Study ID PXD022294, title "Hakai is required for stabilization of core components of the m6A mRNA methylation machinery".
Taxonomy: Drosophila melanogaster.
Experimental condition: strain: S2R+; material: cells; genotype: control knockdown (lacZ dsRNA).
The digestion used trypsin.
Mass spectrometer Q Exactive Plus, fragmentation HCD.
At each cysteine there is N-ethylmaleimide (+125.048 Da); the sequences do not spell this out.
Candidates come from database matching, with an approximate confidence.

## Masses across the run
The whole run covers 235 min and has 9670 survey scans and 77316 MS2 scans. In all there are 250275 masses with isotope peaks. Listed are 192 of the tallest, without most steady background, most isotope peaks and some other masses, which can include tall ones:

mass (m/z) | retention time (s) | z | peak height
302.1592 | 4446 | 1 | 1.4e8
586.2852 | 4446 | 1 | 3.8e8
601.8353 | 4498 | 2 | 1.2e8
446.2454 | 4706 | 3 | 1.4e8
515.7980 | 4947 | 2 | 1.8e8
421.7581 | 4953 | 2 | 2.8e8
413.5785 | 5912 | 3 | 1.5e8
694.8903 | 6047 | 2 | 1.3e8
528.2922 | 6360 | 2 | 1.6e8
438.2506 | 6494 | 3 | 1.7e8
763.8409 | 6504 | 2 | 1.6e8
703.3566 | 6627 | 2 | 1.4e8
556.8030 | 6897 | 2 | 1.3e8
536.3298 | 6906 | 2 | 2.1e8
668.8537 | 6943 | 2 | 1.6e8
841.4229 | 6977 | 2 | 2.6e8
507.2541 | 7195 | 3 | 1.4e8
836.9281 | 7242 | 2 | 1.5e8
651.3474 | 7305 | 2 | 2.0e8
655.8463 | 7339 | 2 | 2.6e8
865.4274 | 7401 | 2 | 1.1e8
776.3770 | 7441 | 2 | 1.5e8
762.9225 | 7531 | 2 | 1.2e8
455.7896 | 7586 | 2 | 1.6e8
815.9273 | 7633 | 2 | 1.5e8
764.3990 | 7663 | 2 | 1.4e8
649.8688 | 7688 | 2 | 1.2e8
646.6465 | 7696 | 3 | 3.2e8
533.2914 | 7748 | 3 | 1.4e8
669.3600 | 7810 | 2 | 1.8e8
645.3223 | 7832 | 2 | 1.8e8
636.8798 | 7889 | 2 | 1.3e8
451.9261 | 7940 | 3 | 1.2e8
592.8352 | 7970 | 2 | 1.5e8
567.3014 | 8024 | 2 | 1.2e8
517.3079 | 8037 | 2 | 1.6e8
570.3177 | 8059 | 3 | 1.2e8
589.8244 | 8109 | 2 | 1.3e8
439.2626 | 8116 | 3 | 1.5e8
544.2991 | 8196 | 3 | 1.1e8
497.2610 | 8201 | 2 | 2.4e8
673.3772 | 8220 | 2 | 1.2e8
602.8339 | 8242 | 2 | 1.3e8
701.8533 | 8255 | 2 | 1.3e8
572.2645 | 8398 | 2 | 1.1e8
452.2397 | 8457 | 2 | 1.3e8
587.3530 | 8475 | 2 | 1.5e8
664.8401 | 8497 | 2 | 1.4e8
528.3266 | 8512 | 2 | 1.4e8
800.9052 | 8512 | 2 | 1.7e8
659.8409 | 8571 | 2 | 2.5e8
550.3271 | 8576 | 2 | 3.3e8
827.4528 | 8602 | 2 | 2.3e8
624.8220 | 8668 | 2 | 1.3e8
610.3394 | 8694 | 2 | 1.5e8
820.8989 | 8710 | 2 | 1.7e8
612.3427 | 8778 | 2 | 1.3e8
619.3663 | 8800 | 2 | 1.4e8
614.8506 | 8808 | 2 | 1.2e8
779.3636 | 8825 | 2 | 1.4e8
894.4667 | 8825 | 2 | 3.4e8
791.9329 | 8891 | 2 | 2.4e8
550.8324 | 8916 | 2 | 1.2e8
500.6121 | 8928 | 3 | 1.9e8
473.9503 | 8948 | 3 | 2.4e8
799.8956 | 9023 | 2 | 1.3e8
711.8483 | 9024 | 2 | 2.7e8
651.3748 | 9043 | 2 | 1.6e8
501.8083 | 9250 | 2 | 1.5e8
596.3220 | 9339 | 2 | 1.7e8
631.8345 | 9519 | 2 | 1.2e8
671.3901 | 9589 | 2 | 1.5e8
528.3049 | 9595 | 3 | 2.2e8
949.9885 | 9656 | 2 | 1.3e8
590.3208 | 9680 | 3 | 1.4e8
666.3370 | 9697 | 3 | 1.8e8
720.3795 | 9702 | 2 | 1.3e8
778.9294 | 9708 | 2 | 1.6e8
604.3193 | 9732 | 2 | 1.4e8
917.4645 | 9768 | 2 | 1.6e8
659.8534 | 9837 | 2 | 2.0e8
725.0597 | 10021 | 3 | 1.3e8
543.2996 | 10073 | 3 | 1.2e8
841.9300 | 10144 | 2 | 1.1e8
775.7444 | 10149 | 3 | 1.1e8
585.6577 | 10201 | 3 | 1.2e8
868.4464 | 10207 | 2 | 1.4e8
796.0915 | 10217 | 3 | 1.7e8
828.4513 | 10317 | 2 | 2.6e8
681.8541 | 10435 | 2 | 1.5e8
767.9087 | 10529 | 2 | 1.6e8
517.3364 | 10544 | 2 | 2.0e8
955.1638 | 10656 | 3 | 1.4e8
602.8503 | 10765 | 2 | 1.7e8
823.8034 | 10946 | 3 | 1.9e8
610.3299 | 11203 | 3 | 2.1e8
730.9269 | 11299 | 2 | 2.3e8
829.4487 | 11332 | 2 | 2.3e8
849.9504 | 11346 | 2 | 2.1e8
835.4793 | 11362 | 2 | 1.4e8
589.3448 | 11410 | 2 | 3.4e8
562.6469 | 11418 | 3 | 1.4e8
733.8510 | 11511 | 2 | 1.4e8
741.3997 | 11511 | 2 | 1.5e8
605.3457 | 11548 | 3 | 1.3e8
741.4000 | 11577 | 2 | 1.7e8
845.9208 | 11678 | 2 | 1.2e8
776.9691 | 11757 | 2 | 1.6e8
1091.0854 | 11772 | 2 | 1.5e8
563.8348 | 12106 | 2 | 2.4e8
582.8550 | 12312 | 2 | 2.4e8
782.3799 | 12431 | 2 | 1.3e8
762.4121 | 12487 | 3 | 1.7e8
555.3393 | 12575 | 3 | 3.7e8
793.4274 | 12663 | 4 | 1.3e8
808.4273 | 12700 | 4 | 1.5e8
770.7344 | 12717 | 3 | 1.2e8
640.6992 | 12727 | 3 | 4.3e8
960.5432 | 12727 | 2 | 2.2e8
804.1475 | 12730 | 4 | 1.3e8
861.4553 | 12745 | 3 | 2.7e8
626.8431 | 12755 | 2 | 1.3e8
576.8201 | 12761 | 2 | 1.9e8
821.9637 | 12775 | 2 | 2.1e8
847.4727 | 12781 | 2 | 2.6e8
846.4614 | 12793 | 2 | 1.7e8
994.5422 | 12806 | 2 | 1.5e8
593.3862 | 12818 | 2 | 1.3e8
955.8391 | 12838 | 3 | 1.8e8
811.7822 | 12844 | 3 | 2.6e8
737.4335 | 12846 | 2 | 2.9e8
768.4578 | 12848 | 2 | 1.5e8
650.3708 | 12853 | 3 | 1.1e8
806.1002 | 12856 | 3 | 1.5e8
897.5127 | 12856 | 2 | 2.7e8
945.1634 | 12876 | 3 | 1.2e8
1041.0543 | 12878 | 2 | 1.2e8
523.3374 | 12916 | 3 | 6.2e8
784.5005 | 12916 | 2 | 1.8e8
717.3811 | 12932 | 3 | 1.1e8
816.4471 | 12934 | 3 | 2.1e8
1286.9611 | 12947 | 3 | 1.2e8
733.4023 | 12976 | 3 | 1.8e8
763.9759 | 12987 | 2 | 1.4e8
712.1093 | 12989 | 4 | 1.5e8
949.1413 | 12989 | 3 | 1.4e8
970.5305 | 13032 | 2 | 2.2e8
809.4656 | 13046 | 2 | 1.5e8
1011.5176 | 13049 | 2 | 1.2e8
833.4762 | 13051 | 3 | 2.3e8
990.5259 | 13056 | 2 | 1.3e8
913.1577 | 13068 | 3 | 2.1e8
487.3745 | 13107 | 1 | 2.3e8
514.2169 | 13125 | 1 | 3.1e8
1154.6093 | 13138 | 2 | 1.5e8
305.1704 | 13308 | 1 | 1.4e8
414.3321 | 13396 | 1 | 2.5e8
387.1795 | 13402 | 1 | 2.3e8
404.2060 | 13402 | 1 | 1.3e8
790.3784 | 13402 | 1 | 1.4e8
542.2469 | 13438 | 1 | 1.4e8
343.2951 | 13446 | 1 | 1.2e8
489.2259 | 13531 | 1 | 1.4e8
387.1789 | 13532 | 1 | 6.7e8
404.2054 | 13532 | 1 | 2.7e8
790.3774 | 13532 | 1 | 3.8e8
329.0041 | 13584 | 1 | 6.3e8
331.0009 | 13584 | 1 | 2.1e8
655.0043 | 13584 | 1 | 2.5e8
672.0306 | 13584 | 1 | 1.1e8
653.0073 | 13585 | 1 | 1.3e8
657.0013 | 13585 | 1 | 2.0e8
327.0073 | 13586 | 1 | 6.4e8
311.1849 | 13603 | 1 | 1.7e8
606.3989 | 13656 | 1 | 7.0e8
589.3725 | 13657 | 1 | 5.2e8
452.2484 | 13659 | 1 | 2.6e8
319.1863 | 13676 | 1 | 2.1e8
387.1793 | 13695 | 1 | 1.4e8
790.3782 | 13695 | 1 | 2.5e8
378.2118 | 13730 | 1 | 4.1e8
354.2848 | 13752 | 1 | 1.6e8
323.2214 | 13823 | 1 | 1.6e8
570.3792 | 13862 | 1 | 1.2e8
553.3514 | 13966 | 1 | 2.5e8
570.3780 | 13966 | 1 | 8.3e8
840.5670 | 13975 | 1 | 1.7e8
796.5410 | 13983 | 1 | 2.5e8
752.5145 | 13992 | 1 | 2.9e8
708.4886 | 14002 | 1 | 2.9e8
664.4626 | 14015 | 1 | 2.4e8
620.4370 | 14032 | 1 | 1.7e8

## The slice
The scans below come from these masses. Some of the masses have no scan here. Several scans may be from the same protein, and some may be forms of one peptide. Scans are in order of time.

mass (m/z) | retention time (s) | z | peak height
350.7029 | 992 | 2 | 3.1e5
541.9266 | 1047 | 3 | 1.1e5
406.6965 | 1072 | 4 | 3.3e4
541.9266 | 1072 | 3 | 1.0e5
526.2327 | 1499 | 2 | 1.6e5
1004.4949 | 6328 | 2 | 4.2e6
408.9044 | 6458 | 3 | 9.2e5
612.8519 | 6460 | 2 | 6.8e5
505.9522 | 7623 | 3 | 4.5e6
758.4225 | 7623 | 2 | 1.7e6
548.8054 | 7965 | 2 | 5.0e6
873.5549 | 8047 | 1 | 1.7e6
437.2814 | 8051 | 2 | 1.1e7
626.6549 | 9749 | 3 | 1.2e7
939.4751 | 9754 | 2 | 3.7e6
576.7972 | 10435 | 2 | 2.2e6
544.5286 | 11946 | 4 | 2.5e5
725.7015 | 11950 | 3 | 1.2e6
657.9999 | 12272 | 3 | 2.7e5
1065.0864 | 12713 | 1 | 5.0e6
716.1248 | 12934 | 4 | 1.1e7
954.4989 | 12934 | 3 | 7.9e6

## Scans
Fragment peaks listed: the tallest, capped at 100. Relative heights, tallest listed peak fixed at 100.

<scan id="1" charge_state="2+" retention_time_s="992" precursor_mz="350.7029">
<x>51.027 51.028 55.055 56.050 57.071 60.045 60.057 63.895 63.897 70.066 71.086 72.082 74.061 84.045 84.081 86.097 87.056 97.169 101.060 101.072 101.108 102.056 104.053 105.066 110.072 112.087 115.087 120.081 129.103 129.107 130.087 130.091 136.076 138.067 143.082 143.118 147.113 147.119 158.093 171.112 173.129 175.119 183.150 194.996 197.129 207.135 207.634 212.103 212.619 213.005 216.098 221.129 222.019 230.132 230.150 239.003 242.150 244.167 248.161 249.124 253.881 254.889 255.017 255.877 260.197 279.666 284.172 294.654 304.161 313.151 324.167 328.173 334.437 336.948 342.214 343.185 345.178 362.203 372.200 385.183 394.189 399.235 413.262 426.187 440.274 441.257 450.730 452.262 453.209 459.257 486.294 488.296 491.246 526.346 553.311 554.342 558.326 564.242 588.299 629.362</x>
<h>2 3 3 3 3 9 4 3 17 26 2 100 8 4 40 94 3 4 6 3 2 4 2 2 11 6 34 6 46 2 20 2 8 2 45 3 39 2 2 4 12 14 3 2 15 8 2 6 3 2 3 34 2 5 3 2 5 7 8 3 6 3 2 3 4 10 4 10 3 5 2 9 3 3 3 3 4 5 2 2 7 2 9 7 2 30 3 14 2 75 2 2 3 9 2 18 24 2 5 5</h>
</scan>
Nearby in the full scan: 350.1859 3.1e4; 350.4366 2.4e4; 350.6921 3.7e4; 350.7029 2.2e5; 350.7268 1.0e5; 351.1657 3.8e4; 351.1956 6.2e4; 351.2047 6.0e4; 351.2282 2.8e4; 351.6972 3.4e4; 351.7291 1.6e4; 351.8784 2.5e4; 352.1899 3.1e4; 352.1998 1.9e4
Likeliest peptide: AAVPNTK
Certainty: near certain
Other possibilities: none in contention
Source protein: DNA polymerase alpha catalytic subunit (PolA1, P26019)
Peaks accounted for:
imm P: 70.07
imm V: 72.08
imm T: 74.06
imm K-17: 84.08
imm N: 87.06
imm K: 101.11
a2: 115.09
y1-18: 129.10
y1-17: 130.09
b2: 143.08
internal AV-28: 143.12
y1: 147.11
internal AV: 171.11
internal VP: 197.13
internal PN: 212.10
internal NT: 216.10
y4-18^2: 221.13
y4^2: 230.13
y2-18: 230.15
b3: 242.15
y2: 248.16
y5^2: 279.67
internal PNT: 313.15
y3-17: 345.18
y3: 362.20
y4: 459.26
y5: 558.33
y6: 629.36

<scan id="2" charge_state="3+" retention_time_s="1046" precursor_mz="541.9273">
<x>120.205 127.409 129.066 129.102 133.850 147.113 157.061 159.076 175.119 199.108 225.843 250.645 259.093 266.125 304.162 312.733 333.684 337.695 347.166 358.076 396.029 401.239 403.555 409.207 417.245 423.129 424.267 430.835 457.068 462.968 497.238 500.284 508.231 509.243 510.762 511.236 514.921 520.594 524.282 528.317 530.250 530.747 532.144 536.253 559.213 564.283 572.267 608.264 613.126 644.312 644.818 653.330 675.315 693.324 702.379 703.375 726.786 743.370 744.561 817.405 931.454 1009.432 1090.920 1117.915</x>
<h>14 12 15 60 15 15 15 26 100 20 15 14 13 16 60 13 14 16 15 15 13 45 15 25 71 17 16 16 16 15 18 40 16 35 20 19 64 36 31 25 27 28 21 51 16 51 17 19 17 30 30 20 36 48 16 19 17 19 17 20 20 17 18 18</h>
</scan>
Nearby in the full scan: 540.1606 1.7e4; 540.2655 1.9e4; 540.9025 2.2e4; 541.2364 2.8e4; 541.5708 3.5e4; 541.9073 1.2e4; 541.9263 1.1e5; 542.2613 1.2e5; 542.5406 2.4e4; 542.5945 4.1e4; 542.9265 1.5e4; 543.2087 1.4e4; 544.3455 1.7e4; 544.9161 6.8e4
Likeliest peptide: KKAEASSDNEM(ox)LER
Certainty: near certain
Other possibilities: none in contention
Source protein: DNA polymerase alpha catalytic subunit (PolA1, P26019)
Peaks accounted for:
b2^2: 129.10
y1: 175.12
y2: 304.16
y5^2: 347.17
b8^2: 409.21
y3: 417.25
y4-64: 500.28
parent-64^3: 520.59
b5: 528.32
b10^2: 530.75
parent-17^3: 536.25
y4: 564.28
y5-18: 675.32
y5: 693.32
b7: 702.38
y6-64: 743.37
b8: 817.41
b9: 931.45
y8: 1009.43

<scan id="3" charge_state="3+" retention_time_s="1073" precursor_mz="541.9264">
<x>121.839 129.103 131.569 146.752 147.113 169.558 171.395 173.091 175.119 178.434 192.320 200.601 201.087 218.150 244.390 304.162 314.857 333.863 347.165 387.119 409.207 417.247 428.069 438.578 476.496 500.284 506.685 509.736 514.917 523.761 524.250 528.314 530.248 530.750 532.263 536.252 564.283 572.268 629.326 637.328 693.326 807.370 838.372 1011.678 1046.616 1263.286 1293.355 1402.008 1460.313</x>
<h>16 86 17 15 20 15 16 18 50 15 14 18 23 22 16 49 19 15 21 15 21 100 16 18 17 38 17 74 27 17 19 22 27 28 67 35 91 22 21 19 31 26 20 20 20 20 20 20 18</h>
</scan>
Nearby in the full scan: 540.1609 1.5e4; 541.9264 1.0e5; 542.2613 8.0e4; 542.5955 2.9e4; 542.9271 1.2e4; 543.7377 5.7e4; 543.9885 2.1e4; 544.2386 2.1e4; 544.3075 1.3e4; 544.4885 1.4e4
Same precursor as scan 2 and at about the same time. The peaks in common include that scan's b8^2, b10^2, y1, y2, y3, y4, y5 and y5^2.
Likeliest peptide: KKAEASSDNEM(ox)LER
Certainty: near certain
Other possibilities: none in contention
Source protein: DNA polymerase alpha catalytic subunit (PolA1, P26019)
Peaks accounted for:
b2^2: 129.10
internal AE-28: 173.09
y1: 175.12
internal AE: 201.09
y2: 304.16
y5^2: 347.17
b8^2: 409.21
y3: 417.25
y4-64: 500.28
b5: 528.31
b10^2: 530.75
parent-17^3: 536.25
y4: 564.28
y5-64: 629.33
y5: 693.33
y6: 807.37

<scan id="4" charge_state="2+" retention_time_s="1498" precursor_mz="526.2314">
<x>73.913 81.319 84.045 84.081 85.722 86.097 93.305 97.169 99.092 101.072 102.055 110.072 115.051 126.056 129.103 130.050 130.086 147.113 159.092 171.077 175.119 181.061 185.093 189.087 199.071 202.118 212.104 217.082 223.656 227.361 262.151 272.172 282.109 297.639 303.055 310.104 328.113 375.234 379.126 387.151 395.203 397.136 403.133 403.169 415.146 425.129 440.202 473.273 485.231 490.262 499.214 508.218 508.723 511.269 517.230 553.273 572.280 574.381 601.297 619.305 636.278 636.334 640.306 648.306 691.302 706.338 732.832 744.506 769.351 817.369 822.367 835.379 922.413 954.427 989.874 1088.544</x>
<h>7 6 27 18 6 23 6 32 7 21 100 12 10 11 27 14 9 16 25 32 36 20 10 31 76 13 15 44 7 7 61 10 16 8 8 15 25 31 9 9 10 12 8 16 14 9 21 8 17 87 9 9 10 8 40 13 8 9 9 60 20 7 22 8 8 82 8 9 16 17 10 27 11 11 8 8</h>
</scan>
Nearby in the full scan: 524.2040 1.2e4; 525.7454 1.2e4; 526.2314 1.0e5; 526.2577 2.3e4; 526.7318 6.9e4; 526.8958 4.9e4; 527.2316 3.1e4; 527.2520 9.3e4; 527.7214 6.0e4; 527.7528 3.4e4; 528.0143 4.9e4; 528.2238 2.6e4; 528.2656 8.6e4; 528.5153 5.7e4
Likeliest peptide: ESESEDISR
Certainty: near certain
Other possibilities: none in contention
Source protein: DNA polymerase alpha catalytic subunit (PolA1, P26019)
Peaks accounted for:
imm E-18: 84.05
imm L/I: 86.10
a1: 102.06
y1: 175.12
a2: 189.09
b2-18: 199.07
b2: 217.08
y2: 262.15
b3-18: 328.11
y3: 375.23
b4-18: 415.15
y4: 490.26
parent-18^2: 517.23
y5-18: 601.30
y5: 619.31
y6: 706.34
y7-18: 817.37
y7: 835.38
y8: 922.41

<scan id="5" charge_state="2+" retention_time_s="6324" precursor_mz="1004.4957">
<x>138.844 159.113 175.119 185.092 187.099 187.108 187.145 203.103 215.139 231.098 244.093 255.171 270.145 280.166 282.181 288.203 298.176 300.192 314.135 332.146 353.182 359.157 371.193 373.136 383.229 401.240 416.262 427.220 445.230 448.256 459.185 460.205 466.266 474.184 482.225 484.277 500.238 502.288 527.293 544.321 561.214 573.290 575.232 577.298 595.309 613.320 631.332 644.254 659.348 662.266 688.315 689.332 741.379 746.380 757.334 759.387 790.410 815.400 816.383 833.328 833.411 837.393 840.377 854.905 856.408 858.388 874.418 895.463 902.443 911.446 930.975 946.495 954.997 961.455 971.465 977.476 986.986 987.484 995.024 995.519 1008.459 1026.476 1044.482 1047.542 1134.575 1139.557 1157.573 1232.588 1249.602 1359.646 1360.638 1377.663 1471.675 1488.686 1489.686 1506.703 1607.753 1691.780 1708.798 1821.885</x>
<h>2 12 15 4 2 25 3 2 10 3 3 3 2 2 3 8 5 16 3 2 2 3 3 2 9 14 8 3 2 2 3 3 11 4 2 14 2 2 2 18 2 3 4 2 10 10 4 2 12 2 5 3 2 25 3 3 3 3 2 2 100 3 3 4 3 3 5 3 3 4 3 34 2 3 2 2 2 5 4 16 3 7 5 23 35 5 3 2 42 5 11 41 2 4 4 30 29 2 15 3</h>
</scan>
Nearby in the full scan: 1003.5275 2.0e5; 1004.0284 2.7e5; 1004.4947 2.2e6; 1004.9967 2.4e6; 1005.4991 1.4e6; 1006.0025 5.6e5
Likeliest peptide: SVLTTEQDSTISSDQQLR
Certainty: near certain
Other possibilities: none in contention
Source protein: DNA polymerase alpha catalytic subunit (PolA1, P26019)
Peaks accounted for:
a2: 159.11
y1: 175.12
internal TT-18: 185.09
b2: 187.11
internal LT-28: 187.15
internal TT: 203.10
internal LT: 215.14
internal TE: 231.10
internal QD: 244.09
b3-18: 282.18
y2: 288.20
b3: 300.19
internal TTE-18: 314.14
internal TTE: 332.15
internal TEQ: 359.16
internal EQD: 373.14
b4-18: 383.23
b4: 401.24
y3: 416.26
internal LTTE: 445.23
internal SDQQ: 459.19
internal TTEQ: 460.21
internal TEQD: 474.18
b5-18: 484.28
b5: 502.29
y4-17: 527.29
y4: 544.32
b6-18: 613.32
b6: 631.33
y5: 659.35
y12^2: 689.33
b7-18: 741.38
y6: 746.38
b7: 759.39
y7-18: 815.40
y7-17: 816.38
y7: 833.41
y15^2: 854.91
b8-18: 856.41
b8: 874.42
y16-18^2: 902.44
y16^2: 911.45
y8: 946.50
b9: 961.46
b10-18: 1044.48
y9: 1047.54
y10: 1134.58
b11-18: 1157.57
y11: 1249.60
y12-18: 1359.65
y12-17: 1360.64
y12: 1377.66
y13-18: 1488.69
y13-17: 1489.69
y13: 1506.70
y14: 1607.75
y15-17: 1691.78
y15: 1708.80
y16: 1821.89

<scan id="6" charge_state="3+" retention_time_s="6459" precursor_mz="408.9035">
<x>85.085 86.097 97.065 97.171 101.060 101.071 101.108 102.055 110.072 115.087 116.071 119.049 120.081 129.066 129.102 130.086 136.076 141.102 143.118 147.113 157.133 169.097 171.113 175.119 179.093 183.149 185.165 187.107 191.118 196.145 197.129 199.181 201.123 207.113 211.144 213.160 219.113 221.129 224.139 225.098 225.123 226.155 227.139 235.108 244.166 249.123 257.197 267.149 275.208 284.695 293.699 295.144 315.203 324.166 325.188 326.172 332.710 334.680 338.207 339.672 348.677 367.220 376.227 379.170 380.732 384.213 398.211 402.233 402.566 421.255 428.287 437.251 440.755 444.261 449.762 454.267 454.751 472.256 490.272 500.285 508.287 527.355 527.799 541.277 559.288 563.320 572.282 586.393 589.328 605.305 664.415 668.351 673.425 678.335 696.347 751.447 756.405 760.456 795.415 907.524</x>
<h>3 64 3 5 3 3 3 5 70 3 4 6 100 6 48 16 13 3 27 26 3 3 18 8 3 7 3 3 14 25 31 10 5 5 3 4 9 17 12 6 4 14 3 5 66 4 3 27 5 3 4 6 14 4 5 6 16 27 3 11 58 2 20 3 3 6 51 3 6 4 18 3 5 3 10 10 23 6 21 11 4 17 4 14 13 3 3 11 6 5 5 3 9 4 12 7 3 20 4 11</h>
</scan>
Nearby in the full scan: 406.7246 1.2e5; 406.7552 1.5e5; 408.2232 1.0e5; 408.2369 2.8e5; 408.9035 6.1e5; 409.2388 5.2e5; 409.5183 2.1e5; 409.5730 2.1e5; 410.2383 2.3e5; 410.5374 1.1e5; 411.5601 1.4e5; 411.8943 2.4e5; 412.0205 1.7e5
Likeliest peptide: VAFFSSPTIKK
Certainty: near certain
Other possibilities: none in contention
Source protein: DNA polymerase alpha catalytic subunit (PolA1, P26019)
Peaks accounted for:
imm L/I: 86.10
imm K: 101.11
imm F: 120.08
y1-18: 129.10
y1-17: 130.09
a2: 143.12
y1: 147.11
b2: 171.11
y2-18: 257.20
y2: 275.21
y5-18^2: 284.70
y5^2: 293.70
y7^2: 380.73
y8^2: 454.27
y9^2: 527.80
y10^2: 563.32
y5: 586.39
y6: 673.43
y7: 760.46
y8: 907.52

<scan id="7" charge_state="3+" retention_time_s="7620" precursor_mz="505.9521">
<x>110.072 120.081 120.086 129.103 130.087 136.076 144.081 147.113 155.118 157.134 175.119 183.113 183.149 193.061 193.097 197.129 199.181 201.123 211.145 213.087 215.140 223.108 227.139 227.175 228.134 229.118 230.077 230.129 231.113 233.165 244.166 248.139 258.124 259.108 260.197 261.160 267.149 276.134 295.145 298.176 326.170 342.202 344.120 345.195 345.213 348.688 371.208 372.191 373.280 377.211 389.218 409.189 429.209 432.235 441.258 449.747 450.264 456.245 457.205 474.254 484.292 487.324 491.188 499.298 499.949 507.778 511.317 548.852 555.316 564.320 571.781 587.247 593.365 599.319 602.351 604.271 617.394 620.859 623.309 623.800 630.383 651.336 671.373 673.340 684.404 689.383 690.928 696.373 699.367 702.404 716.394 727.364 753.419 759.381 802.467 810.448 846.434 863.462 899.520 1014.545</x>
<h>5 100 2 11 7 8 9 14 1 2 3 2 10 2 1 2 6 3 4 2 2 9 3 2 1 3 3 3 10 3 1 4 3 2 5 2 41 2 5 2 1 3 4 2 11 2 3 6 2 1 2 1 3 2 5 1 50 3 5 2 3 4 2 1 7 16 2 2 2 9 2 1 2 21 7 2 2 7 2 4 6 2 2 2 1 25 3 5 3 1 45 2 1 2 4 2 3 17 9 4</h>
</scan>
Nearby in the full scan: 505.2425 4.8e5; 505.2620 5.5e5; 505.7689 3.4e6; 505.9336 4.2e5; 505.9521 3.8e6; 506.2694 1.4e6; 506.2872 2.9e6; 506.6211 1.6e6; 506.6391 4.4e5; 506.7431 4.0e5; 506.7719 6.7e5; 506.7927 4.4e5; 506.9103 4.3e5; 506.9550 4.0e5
Likeliest peptide: QFLLDPISKEPTK
Certainty: near certain
Other possibilities: none in contention
Source protein: DNA polymerase alpha catalytic subunit (PolA1, P26019)
Peaks accounted for:
imm F: 120.08
y1-18: 129.10
y1-17: 130.09
y1: 147.11
internal IS-18: 183.11
internal PI-28: 183.15
internal LL-28: 199.18
internal IS: 201.12
internal PI: 211.15
internal DP: 213.09
internal LL: 227.18
y4-17^2: 229.12
internal FL-28: 233.17
a2: 248.14
b2-18: 258.12
b2-17: 259.11
internal FL: 261.16
b2: 276.13
internal PIS: 298.18
internal LDP: 326.17
internal LLD: 342.20
y6^2: 345.20
y3: 345.21
b3-18: 371.21
b3-17: 372.19
b3: 389.22
y8-18^2: 441.26
y8^2: 450.26
y4-18: 456.25
y4: 474.25
b4-18: 484.29
parent-18^3: 499.95
y9^2: 507.78
y10-18^2: 555.32
y10^2: 564.32
b5-18: 599.32
y5: 602.35
y11^2: 620.86
y6-18: 671.37
y6: 689.38
b6-18: 696.37
y7: 802.47
y8: 899.52
y9: 1014.55
Likely co-fragmented peptide: FFNDNILK [z=2] - y2 260.20, b2 295.15, y3 373.28, b3 409.19, y4 487.32, y6 716.39, y7 863.46

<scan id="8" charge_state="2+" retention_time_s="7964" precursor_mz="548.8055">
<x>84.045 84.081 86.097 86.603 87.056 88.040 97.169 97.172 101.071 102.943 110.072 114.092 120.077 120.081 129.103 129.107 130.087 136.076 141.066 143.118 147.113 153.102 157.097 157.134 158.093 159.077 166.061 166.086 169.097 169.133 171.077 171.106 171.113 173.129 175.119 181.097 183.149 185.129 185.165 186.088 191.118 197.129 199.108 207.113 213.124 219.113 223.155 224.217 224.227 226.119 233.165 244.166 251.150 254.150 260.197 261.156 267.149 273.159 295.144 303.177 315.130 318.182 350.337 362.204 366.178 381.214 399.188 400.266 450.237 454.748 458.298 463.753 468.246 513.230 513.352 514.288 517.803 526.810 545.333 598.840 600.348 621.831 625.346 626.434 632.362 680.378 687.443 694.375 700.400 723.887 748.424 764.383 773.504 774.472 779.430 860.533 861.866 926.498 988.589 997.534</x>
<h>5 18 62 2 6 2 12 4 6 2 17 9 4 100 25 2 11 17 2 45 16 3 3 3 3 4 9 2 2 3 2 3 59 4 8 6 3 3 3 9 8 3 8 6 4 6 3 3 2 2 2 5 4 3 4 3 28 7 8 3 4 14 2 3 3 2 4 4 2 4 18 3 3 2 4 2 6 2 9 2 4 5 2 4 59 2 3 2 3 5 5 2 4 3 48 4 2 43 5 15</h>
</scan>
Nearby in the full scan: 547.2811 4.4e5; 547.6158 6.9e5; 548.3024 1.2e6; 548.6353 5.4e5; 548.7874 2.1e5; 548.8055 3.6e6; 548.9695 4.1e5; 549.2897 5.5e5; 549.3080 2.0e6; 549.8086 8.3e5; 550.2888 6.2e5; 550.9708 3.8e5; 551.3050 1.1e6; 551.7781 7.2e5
Relative to scan 6, the neutral mass is about 128.09 Da lighter. The peaks in common include that scan's b2 and y1. Shifted by that mass, divided by the ion's charge: scan 6's y5 to 458.30 (y4 here), y6 to 545.33 (y5 here), y7 to 632.36 (y6 here), y8 to 779.43 (y7 here), y9^2 to 463.75 (y8^2 here).
Likeliest peptide: VAFFSSPTIK
Certainty: near certain
Other possibilities: none in contention
Source protein: DNA polymerase alpha catalytic subunit (PolA1, P26019)
Peaks accounted for:
imm K-17: 84.08
imm L/I: 86.10
imm F: 120.08
y1-18: 129.10
y1-17: 130.09
a2: 143.12
y1: 147.11
b2-18: 153.10
b2: 171.11
internal PT-18: 181.10
internal AF-28: 191.12
internal PT: 199.11
internal AF: 219.11
y2: 260.20
internal FF-28: 267.15
internal FF: 295.14
b3: 318.18
y7-18^2: 381.21
y8-18^2: 454.75
y4: 458.30
y8^2: 463.75
y5: 545.33
y6: 632.36
y7: 779.43
y8: 926.50
y9: 997.53

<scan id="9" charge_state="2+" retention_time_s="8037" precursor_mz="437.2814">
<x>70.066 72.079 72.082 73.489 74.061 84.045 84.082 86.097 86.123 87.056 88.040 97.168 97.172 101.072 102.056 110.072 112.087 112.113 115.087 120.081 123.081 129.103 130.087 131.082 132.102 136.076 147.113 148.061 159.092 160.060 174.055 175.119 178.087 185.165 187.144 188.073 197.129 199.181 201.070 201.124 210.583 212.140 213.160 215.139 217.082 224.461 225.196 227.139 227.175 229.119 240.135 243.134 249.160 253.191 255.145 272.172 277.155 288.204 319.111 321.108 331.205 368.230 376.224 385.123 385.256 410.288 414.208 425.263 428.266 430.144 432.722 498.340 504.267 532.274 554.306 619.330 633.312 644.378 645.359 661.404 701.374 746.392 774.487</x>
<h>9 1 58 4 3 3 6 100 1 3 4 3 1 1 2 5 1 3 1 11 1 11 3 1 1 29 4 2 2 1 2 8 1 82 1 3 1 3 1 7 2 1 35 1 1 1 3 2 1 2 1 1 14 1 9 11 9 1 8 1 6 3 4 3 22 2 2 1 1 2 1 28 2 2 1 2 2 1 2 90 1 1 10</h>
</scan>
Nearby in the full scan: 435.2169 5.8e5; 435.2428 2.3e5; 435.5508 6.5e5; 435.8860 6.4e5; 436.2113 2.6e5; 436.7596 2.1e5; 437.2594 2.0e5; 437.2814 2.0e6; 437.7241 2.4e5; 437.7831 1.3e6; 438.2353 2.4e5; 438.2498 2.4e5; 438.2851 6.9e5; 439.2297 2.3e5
Likeliest peptide: VLYLLPR
Certainty: near certain
Other possibilities: none in contention
Source protein: DNA polymerase alpha catalytic subunit (PolA1, P26019)
Peaks accounted for:
imm P: 70.07
imm V: 72.08
imm L/I: 86.10
imm R-17: 112.09
imm Y: 136.08
y1: 175.12
a2: 185.17
internal LL-28: 199.18
b2: 213.16
internal LL: 227.18
internal LY-28: 249.16
y2-17: 255.15
y2: 272.17
internal LY: 277.16
y5^2: 331.21
y3-17: 368.23
b3: 376.22
y3: 385.26
y4: 498.34
y5-17: 644.38
y5: 661.40
y6: 774.49

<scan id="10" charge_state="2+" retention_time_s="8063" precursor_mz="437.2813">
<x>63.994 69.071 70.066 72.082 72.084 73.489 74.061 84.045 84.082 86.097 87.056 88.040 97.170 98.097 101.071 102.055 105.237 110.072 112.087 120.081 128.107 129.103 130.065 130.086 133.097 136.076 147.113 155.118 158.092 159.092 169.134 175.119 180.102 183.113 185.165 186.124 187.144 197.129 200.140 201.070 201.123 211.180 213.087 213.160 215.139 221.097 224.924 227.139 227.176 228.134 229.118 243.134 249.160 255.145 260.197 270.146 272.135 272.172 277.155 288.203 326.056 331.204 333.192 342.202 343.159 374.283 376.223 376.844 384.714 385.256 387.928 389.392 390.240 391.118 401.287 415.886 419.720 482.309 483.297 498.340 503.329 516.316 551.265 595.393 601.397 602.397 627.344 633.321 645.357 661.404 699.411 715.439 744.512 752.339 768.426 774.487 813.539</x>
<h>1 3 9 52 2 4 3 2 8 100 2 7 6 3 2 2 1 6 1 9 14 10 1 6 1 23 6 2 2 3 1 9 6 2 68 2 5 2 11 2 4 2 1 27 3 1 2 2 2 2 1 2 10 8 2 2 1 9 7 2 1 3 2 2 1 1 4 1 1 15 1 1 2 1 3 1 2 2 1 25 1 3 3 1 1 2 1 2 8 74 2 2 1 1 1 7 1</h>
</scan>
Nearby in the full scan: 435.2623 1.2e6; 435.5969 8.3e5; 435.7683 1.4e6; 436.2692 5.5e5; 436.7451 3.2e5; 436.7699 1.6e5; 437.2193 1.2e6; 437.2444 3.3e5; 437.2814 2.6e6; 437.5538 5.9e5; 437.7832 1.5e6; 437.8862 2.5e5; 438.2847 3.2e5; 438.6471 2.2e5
Same precursor as scan 9 and at about the same time. Shared peaks include that scan's b3, y1, y2, y3, y4, y5, y5^2 and y6.
Likeliest peptide: VLYLLPR
Certainty: near certain
Other possibilities: none in contention
Source protein: DNA polymerase alpha catalytic subunit (PolA1, P26019)
Peaks accounted for:
imm P: 70.07
imm V: 72.08
imm L/I: 86.10
imm R-17: 112.09
imm Y: 136.08
y1-17: 158.09
y1: 175.12
a2: 185.17
b2: 213.16
internal LL: 227.18
internal LY-28: 249.16
y2-17: 255.15
y2: 272.17
internal LY: 277.16
y5^2: 331.20
b3: 376.22
y3: 385.26
internal LYL: 390.24
y4: 498.34
b5: 602.40
y5: 661.40
y6: 774.49

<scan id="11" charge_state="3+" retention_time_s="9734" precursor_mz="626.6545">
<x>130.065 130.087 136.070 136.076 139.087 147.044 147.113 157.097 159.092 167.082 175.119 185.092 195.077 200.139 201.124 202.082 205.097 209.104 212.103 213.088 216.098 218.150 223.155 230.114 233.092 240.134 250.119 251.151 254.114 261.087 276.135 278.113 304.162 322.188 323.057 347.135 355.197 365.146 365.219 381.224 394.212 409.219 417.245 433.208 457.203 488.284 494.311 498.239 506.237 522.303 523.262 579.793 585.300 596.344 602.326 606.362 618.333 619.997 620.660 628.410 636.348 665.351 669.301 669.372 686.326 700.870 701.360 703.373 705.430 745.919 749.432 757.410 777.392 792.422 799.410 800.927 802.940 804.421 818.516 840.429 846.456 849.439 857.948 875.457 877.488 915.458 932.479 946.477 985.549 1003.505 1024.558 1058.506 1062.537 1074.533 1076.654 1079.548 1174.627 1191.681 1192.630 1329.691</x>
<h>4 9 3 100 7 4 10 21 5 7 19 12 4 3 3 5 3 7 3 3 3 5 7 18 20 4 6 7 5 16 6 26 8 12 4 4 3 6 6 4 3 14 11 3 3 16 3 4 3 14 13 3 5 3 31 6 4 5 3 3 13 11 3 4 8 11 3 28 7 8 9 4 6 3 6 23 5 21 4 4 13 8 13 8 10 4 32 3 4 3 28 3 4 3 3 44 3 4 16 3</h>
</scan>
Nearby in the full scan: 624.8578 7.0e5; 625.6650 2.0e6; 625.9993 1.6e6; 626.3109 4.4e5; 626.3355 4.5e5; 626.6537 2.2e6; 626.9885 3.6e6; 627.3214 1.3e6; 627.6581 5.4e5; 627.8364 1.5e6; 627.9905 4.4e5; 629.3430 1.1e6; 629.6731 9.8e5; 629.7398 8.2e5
Likeliest peptide: YNSIAHIFGATTNALER
Certainty: near certain
Other possibilities: none in contention
Source protein: DNA polymerase alpha catalytic subunit (PolA1, P26019)
Peaks accounted for:
imm Y: 136.08
y1: 175.12
internal SI: 201.12
internal NS: 202.08
internal FG: 205.10
internal AH: 209.10
internal GAT-18: 212.10
internal TN: 216.10
internal HI-28: 223.16
internal GAT: 230.11
a2: 250.12
internal HI: 251.15
b2-17: 261.09
internal FGA: 276.14
b2: 278.11
y2: 304.16
internal IAH: 322.19
b3-18: 347.14
b3: 365.15
internal SIAH: 409.22
y3: 417.25
y4: 488.28
y5-17: 585.30
y5: 602.33
y12^2: 665.35
b6-17: 669.30
b6: 686.33
y13^2: 700.87
y6: 703.37
y14^2: 757.41
b7: 799.41
y15^2: 800.93
y7: 804.42
y16-17^2: 849.44
y16^2: 857.95
y8: 875.46
y9-17: 915.46
y9: 932.48
b8: 946.48
b9: 1003.51
b10: 1074.53
y10: 1079.55
y11-18: 1174.63
y11: 1192.63
y12: 1329.69

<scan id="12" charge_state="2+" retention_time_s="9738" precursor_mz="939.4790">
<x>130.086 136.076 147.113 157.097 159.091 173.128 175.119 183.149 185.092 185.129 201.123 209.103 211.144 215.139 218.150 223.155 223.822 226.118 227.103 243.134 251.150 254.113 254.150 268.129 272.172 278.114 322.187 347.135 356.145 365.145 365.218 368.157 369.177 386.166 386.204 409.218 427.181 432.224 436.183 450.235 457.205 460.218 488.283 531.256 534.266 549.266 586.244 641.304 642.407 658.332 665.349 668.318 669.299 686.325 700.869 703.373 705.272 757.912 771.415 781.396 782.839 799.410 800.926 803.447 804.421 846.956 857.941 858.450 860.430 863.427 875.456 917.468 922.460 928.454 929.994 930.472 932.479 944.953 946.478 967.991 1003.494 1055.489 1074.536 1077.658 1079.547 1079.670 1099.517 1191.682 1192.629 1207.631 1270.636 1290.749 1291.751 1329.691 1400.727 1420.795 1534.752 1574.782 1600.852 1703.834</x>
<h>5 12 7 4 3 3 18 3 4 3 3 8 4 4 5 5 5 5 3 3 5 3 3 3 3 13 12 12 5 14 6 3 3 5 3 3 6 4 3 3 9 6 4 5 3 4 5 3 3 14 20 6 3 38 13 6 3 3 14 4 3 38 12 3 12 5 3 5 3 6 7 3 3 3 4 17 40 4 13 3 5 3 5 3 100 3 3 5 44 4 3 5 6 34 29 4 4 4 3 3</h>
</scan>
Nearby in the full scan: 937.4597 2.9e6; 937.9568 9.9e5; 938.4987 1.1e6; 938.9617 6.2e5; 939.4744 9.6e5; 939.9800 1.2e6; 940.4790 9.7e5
Same neutral mass as scan 11, in a different charge state and at about the same time. Shared peaks include that scan's y9, y10, y11, y12, y12^2, y13^2, y15^2 and y16^2.
Likeliest peptide: YNSIAHIFGATTNALER
Certainty: near certain
Other possibilities: none in contention
Source protein: DNA polymerase alpha catalytic subunit (PolA1, P26019)
Peaks accounted for:
imm Y: 136.08
internal SI-28: 173.13
y1: 175.12
internal IA: 185.13
internal SI: 201.12
internal AH: 209.10
internal LE-28: 215.14
internal HI-28: 223.16
internal LE: 243.13
internal HI: 251.15
b2: 278.11
internal IAH: 322.19
b3-18: 347.14
b3: 365.15
internal NSIA: 386.20
internal SIAH: 409.22
b4-18: 460.22
y4: 488.28
b5-18: 531.26
b5: 549.27
a6: 658.33
y12^2: 665.35
b6-18: 668.32
b6-17: 669.30
b6: 686.33
y13^2: 700.87
y6: 703.37
a7: 771.42
b7-18: 781.40
b7: 799.41
y15^2: 800.93
y7: 804.42
y16^2: 857.94
y16^2+i: 858.45
y8: 875.46
parent-18^2: 930.47
y9: 932.48
b8: 946.48
b9: 1003.49
b10: 1074.54
y10: 1079.55
y11: 1192.63
y12: 1329.69
y13: 1400.73
b15: 1574.78
y15: 1600.85
b16: 1703.83

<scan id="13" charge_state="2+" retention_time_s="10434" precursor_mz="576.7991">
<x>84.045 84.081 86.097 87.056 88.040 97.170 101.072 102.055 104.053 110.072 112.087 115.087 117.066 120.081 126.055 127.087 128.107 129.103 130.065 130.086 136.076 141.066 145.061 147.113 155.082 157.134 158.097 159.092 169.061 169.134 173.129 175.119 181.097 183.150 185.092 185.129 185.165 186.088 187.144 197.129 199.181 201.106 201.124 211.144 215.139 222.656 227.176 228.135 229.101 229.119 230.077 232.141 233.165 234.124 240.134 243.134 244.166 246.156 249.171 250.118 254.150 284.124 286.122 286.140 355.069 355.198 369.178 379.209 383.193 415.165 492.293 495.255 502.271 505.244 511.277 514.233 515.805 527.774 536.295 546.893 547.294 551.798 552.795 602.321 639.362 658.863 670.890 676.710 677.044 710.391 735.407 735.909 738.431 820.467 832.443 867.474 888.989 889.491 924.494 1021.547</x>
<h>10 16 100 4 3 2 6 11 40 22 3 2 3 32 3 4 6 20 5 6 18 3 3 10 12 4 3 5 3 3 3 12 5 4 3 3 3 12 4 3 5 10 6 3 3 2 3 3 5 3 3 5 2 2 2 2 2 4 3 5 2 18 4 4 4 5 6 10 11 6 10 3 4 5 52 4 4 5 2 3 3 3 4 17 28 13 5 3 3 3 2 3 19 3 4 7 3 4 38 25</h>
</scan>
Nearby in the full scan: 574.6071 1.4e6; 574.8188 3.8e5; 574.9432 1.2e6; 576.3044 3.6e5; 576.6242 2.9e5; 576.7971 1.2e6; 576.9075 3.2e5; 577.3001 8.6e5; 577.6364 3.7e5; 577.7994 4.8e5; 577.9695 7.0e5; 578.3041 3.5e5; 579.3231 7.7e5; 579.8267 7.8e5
Likeliest peptide: MPGEVFLFGR
Certainty: near certain
Other possibilities: none in contention
Source protein: DNA polymerase alpha catalytic subunit (PolA1, P26019)
Peaks accounted for:
imm E-18: 84.05
imm L/I: 86.10
imm E: 102.06
imm M: 104.05
imm R-17: 112.09
imm F: 120.08
internal PG-28: 127.09
internal PG: 155.08
y1: 175.12
a2: 201.11
internal EV-28: 201.12
b2: 229.10
internal EV: 229.12
y2: 232.14
internal PGE: 284.12
b3: 286.12
internal GEV: 286.14
y3: 379.21
internal PGEV: 383.19
b4: 415.17
y4: 492.29
y9-18^2: 502.27
y9^2: 511.28
b5: 514.23
y5: 639.36
y6: 738.43
y7: 867.47
y8: 924.49
y9: 1021.55

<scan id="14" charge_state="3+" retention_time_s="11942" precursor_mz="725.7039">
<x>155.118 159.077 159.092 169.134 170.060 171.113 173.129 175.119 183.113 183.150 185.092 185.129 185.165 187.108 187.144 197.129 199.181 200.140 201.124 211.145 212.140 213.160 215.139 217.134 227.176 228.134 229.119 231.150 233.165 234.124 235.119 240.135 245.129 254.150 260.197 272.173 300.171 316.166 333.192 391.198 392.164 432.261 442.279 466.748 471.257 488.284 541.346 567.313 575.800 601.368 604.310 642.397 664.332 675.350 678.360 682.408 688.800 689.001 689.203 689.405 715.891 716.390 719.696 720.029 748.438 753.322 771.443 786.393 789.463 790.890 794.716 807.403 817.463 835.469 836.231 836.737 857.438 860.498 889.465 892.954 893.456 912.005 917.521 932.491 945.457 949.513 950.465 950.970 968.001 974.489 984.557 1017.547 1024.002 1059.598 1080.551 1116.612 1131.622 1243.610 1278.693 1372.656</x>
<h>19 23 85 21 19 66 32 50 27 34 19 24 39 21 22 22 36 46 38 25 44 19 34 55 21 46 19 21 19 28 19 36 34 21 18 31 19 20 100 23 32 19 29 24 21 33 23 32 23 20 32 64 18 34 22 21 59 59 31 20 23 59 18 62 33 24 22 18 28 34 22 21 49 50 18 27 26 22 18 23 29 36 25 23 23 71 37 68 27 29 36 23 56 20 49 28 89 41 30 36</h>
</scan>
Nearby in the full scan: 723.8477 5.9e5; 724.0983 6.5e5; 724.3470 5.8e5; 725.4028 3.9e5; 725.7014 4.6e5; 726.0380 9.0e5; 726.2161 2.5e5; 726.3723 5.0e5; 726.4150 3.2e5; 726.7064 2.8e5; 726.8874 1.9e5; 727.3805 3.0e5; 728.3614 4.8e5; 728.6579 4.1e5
Likeliest peptide: KFDAAAAKEYMNSFLNNIK
Certainty: near certain
Other possibilities: none in contention
Source protein: DNA polymerase alpha catalytic subunit (PolA1, P26019)
Peaks accounted for:
y2: 260.20
b3: 391.20
b9^2: 466.75
y4-17: 471.26
y4: 488.28
y5: 601.37
b6: 604.31
b7: 675.35
parent-18^3: 719.70
parent-17^3: 720.03
y6: 748.44
y13^2: 786.39
y7-18: 817.46
y7: 835.47
y15^2: 857.44
y16^2: 892.95
y16^2+i: 893.46
b9: 932.49
y8: 949.51
y17^2: 950.47
y17^2+i: 950.97
y18^2: 1024.00
y9: 1080.55
y10: 1243.61
y11: 1372.66

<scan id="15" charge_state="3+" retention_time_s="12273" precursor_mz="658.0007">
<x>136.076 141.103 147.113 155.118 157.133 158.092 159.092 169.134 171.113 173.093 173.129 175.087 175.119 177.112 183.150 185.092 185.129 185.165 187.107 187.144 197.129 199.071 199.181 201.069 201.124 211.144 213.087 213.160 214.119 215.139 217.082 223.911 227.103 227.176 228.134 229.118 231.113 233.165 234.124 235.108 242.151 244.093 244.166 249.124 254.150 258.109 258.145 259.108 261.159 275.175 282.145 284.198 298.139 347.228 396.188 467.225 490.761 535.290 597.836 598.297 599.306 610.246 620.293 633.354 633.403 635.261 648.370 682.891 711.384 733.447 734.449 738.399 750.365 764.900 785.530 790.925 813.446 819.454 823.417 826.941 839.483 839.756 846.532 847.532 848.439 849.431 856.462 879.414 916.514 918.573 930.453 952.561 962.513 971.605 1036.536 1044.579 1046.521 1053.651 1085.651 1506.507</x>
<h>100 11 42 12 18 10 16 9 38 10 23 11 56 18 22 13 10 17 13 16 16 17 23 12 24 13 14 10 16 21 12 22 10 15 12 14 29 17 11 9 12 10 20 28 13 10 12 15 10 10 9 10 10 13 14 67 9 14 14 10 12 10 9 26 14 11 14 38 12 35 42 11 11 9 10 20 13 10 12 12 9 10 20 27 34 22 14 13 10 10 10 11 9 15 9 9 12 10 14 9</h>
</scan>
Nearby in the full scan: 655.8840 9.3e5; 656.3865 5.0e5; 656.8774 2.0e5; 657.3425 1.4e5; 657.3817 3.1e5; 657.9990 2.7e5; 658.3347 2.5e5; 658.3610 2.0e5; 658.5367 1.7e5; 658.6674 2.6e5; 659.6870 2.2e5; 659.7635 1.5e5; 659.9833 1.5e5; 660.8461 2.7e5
Likeliest peptide: EFDSEVANQLKLEFFR
Certainty: near certain
Other possibilities: none in contention
Source protein: DNA polymerase alpha catalytic subunit (PolA1, P26019)
Peaks accounted for:
y1-17: 158.09
y1: 175.12
a2: 249.12
b2-18: 259.11
y9^2: 597.84
y4: 598.30
y10^2: 633.35
y11^2: 682.89
y5: 711.38
y12-18^2: 738.40
y13^2: 790.93
y6: 839.48
y14^2: 848.44
y7: 952.56

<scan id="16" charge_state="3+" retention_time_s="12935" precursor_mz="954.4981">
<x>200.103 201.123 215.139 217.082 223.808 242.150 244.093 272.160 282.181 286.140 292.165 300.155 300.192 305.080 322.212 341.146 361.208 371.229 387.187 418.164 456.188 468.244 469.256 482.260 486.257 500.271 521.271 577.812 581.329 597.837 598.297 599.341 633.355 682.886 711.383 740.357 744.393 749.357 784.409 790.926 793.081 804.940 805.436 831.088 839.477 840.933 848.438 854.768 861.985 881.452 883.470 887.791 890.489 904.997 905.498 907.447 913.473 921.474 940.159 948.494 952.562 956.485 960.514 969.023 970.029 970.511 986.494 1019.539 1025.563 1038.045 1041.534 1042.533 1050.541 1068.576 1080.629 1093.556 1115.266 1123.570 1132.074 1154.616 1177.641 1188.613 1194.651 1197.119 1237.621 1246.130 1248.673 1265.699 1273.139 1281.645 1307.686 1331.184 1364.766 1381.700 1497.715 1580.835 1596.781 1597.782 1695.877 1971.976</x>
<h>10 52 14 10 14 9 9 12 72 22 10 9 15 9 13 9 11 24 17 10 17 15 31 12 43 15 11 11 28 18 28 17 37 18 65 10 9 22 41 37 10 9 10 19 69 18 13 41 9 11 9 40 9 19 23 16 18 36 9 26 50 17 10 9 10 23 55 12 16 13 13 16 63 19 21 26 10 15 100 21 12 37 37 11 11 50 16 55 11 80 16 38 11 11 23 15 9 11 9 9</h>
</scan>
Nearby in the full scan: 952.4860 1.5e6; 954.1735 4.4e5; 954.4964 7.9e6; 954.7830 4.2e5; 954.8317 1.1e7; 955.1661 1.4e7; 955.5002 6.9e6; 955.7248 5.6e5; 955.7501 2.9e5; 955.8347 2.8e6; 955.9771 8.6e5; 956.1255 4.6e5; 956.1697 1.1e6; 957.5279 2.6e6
Against scan 15, the neutral mass is about 889.49 Da heavier. Recurring here: scan 15's y5, y6, y7, y9^2, y10^2, y11^2, y13^2 and y14^2.
Likeliest peptide: VTVADIYKEFDSEVANQLKLEFFR
Certainty: near certain
Other possibilities: none in contention
Source protein: DNA polymerase alpha catalytic subunit (PolA1, P26019)
Peaks accounted for:
b2: 201.12
internal SE: 217.08
internal QL: 242.15
internal TVA: 272.16
b3-18: 282.18
internal VAD: 286.14
internal YK: 292.17
internal ADI: 300.16
b3: 300.19
b4: 371.23
internal TVAD: 387.19
b5-18: 468.24
y3: 469.26
b5: 486.26
b6-18: 581.33
y9^2: 597.84
y4: 598.30
b6: 599.34
y10^2: 633.36
y11^2: 682.89
y5: 711.38
b13-18^2: 740.36
b7-18: 744.39
b13^2: 749.36
y13^2: 790.93
y6: 839.48
y14^2: 848.44
y21^3: 854.77
y22^3: 887.79
b8: 890.49
y23^3: 921.47
parent-18^3: 948.49
y7: 952.56
y16^2: 986.49
b9: 1019.54
y17-18^2: 1041.53
y17^2: 1050.54
y8: 1080.63
y18^2: 1132.07
y9-17: 1177.64
y19^2: 1188.61
y9: 1194.65
b21^2: 1197.12
y20-17^2: 1237.62
y20^2: 1246.13
y10-17: 1248.67
y10: 1265.70
y21-17^2: 1273.14
b11: 1281.65
y22^2: 1331.18
y11: 1364.77
y23^2: 1381.70
b13: 1497.72
y13: 1580.84
b14: 1596.78
b14+i: 1597.78
y14: 1695.88
y16: 1971.98

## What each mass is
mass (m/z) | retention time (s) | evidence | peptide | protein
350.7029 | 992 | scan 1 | AAVPNTK | PolA1
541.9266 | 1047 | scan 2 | KKAEASSDNEM(ox)LER | PolA1
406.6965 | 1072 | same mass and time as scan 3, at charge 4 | KKAEASSDNEM(ox)LER | PolA1
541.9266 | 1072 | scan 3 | KKAEASSDNEM(ox)LER | PolA1
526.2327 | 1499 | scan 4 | ESESEDISR | PolA1
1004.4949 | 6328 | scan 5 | SVLTTEQDSTISSDQQLR | PolA1
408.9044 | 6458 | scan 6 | VAFFSSPTIKK | PolA1
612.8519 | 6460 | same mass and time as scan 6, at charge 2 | VAFFSSPTIKK | PolA1
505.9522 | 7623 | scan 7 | QFLLDPISKEPTK | PolA1
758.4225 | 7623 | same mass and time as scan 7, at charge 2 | QFLLDPISKEPTK | PolA1
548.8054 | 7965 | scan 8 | VAFFSSPTIK | PolA1
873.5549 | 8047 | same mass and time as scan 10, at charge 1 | VLYLLPR | PolA1
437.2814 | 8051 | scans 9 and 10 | VLYLLPR | PolA1
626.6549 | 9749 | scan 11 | YNSIAHIFGATTNALER | PolA1
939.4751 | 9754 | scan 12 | YNSIAHIFGATTNALER | PolA1
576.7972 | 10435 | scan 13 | MPGEVFLFGR | PolA1
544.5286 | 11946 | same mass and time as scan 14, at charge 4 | KFDAAAAKEYMNSFLNNIK | PolA1
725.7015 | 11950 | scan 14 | KFDAAAAKEYMNSFLNNIK | PolA1
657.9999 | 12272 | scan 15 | EFDSEVANQLKLEFFR | PolA1
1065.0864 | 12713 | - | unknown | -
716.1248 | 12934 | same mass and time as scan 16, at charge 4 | VTVADIYKEFDSEVANQLKLEFFR | PolA1
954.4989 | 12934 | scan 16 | VTVADIYKEFDSEVANQLKLEFFR | PolA1

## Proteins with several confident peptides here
- Scans 1, 2, 3, 4, 5, 6, 7, 8, 9, 10, 11, 12, 13, 14, 15 and 16: 13 peptides of DNA polymerase alpha catalytic subunit (PolA1, P26019). These scans cover residues 183-201, 208-221, 227-244, 320-328, 346-363, 376-385, 402-421, 424-447 and 490-506 of its 1488 residues.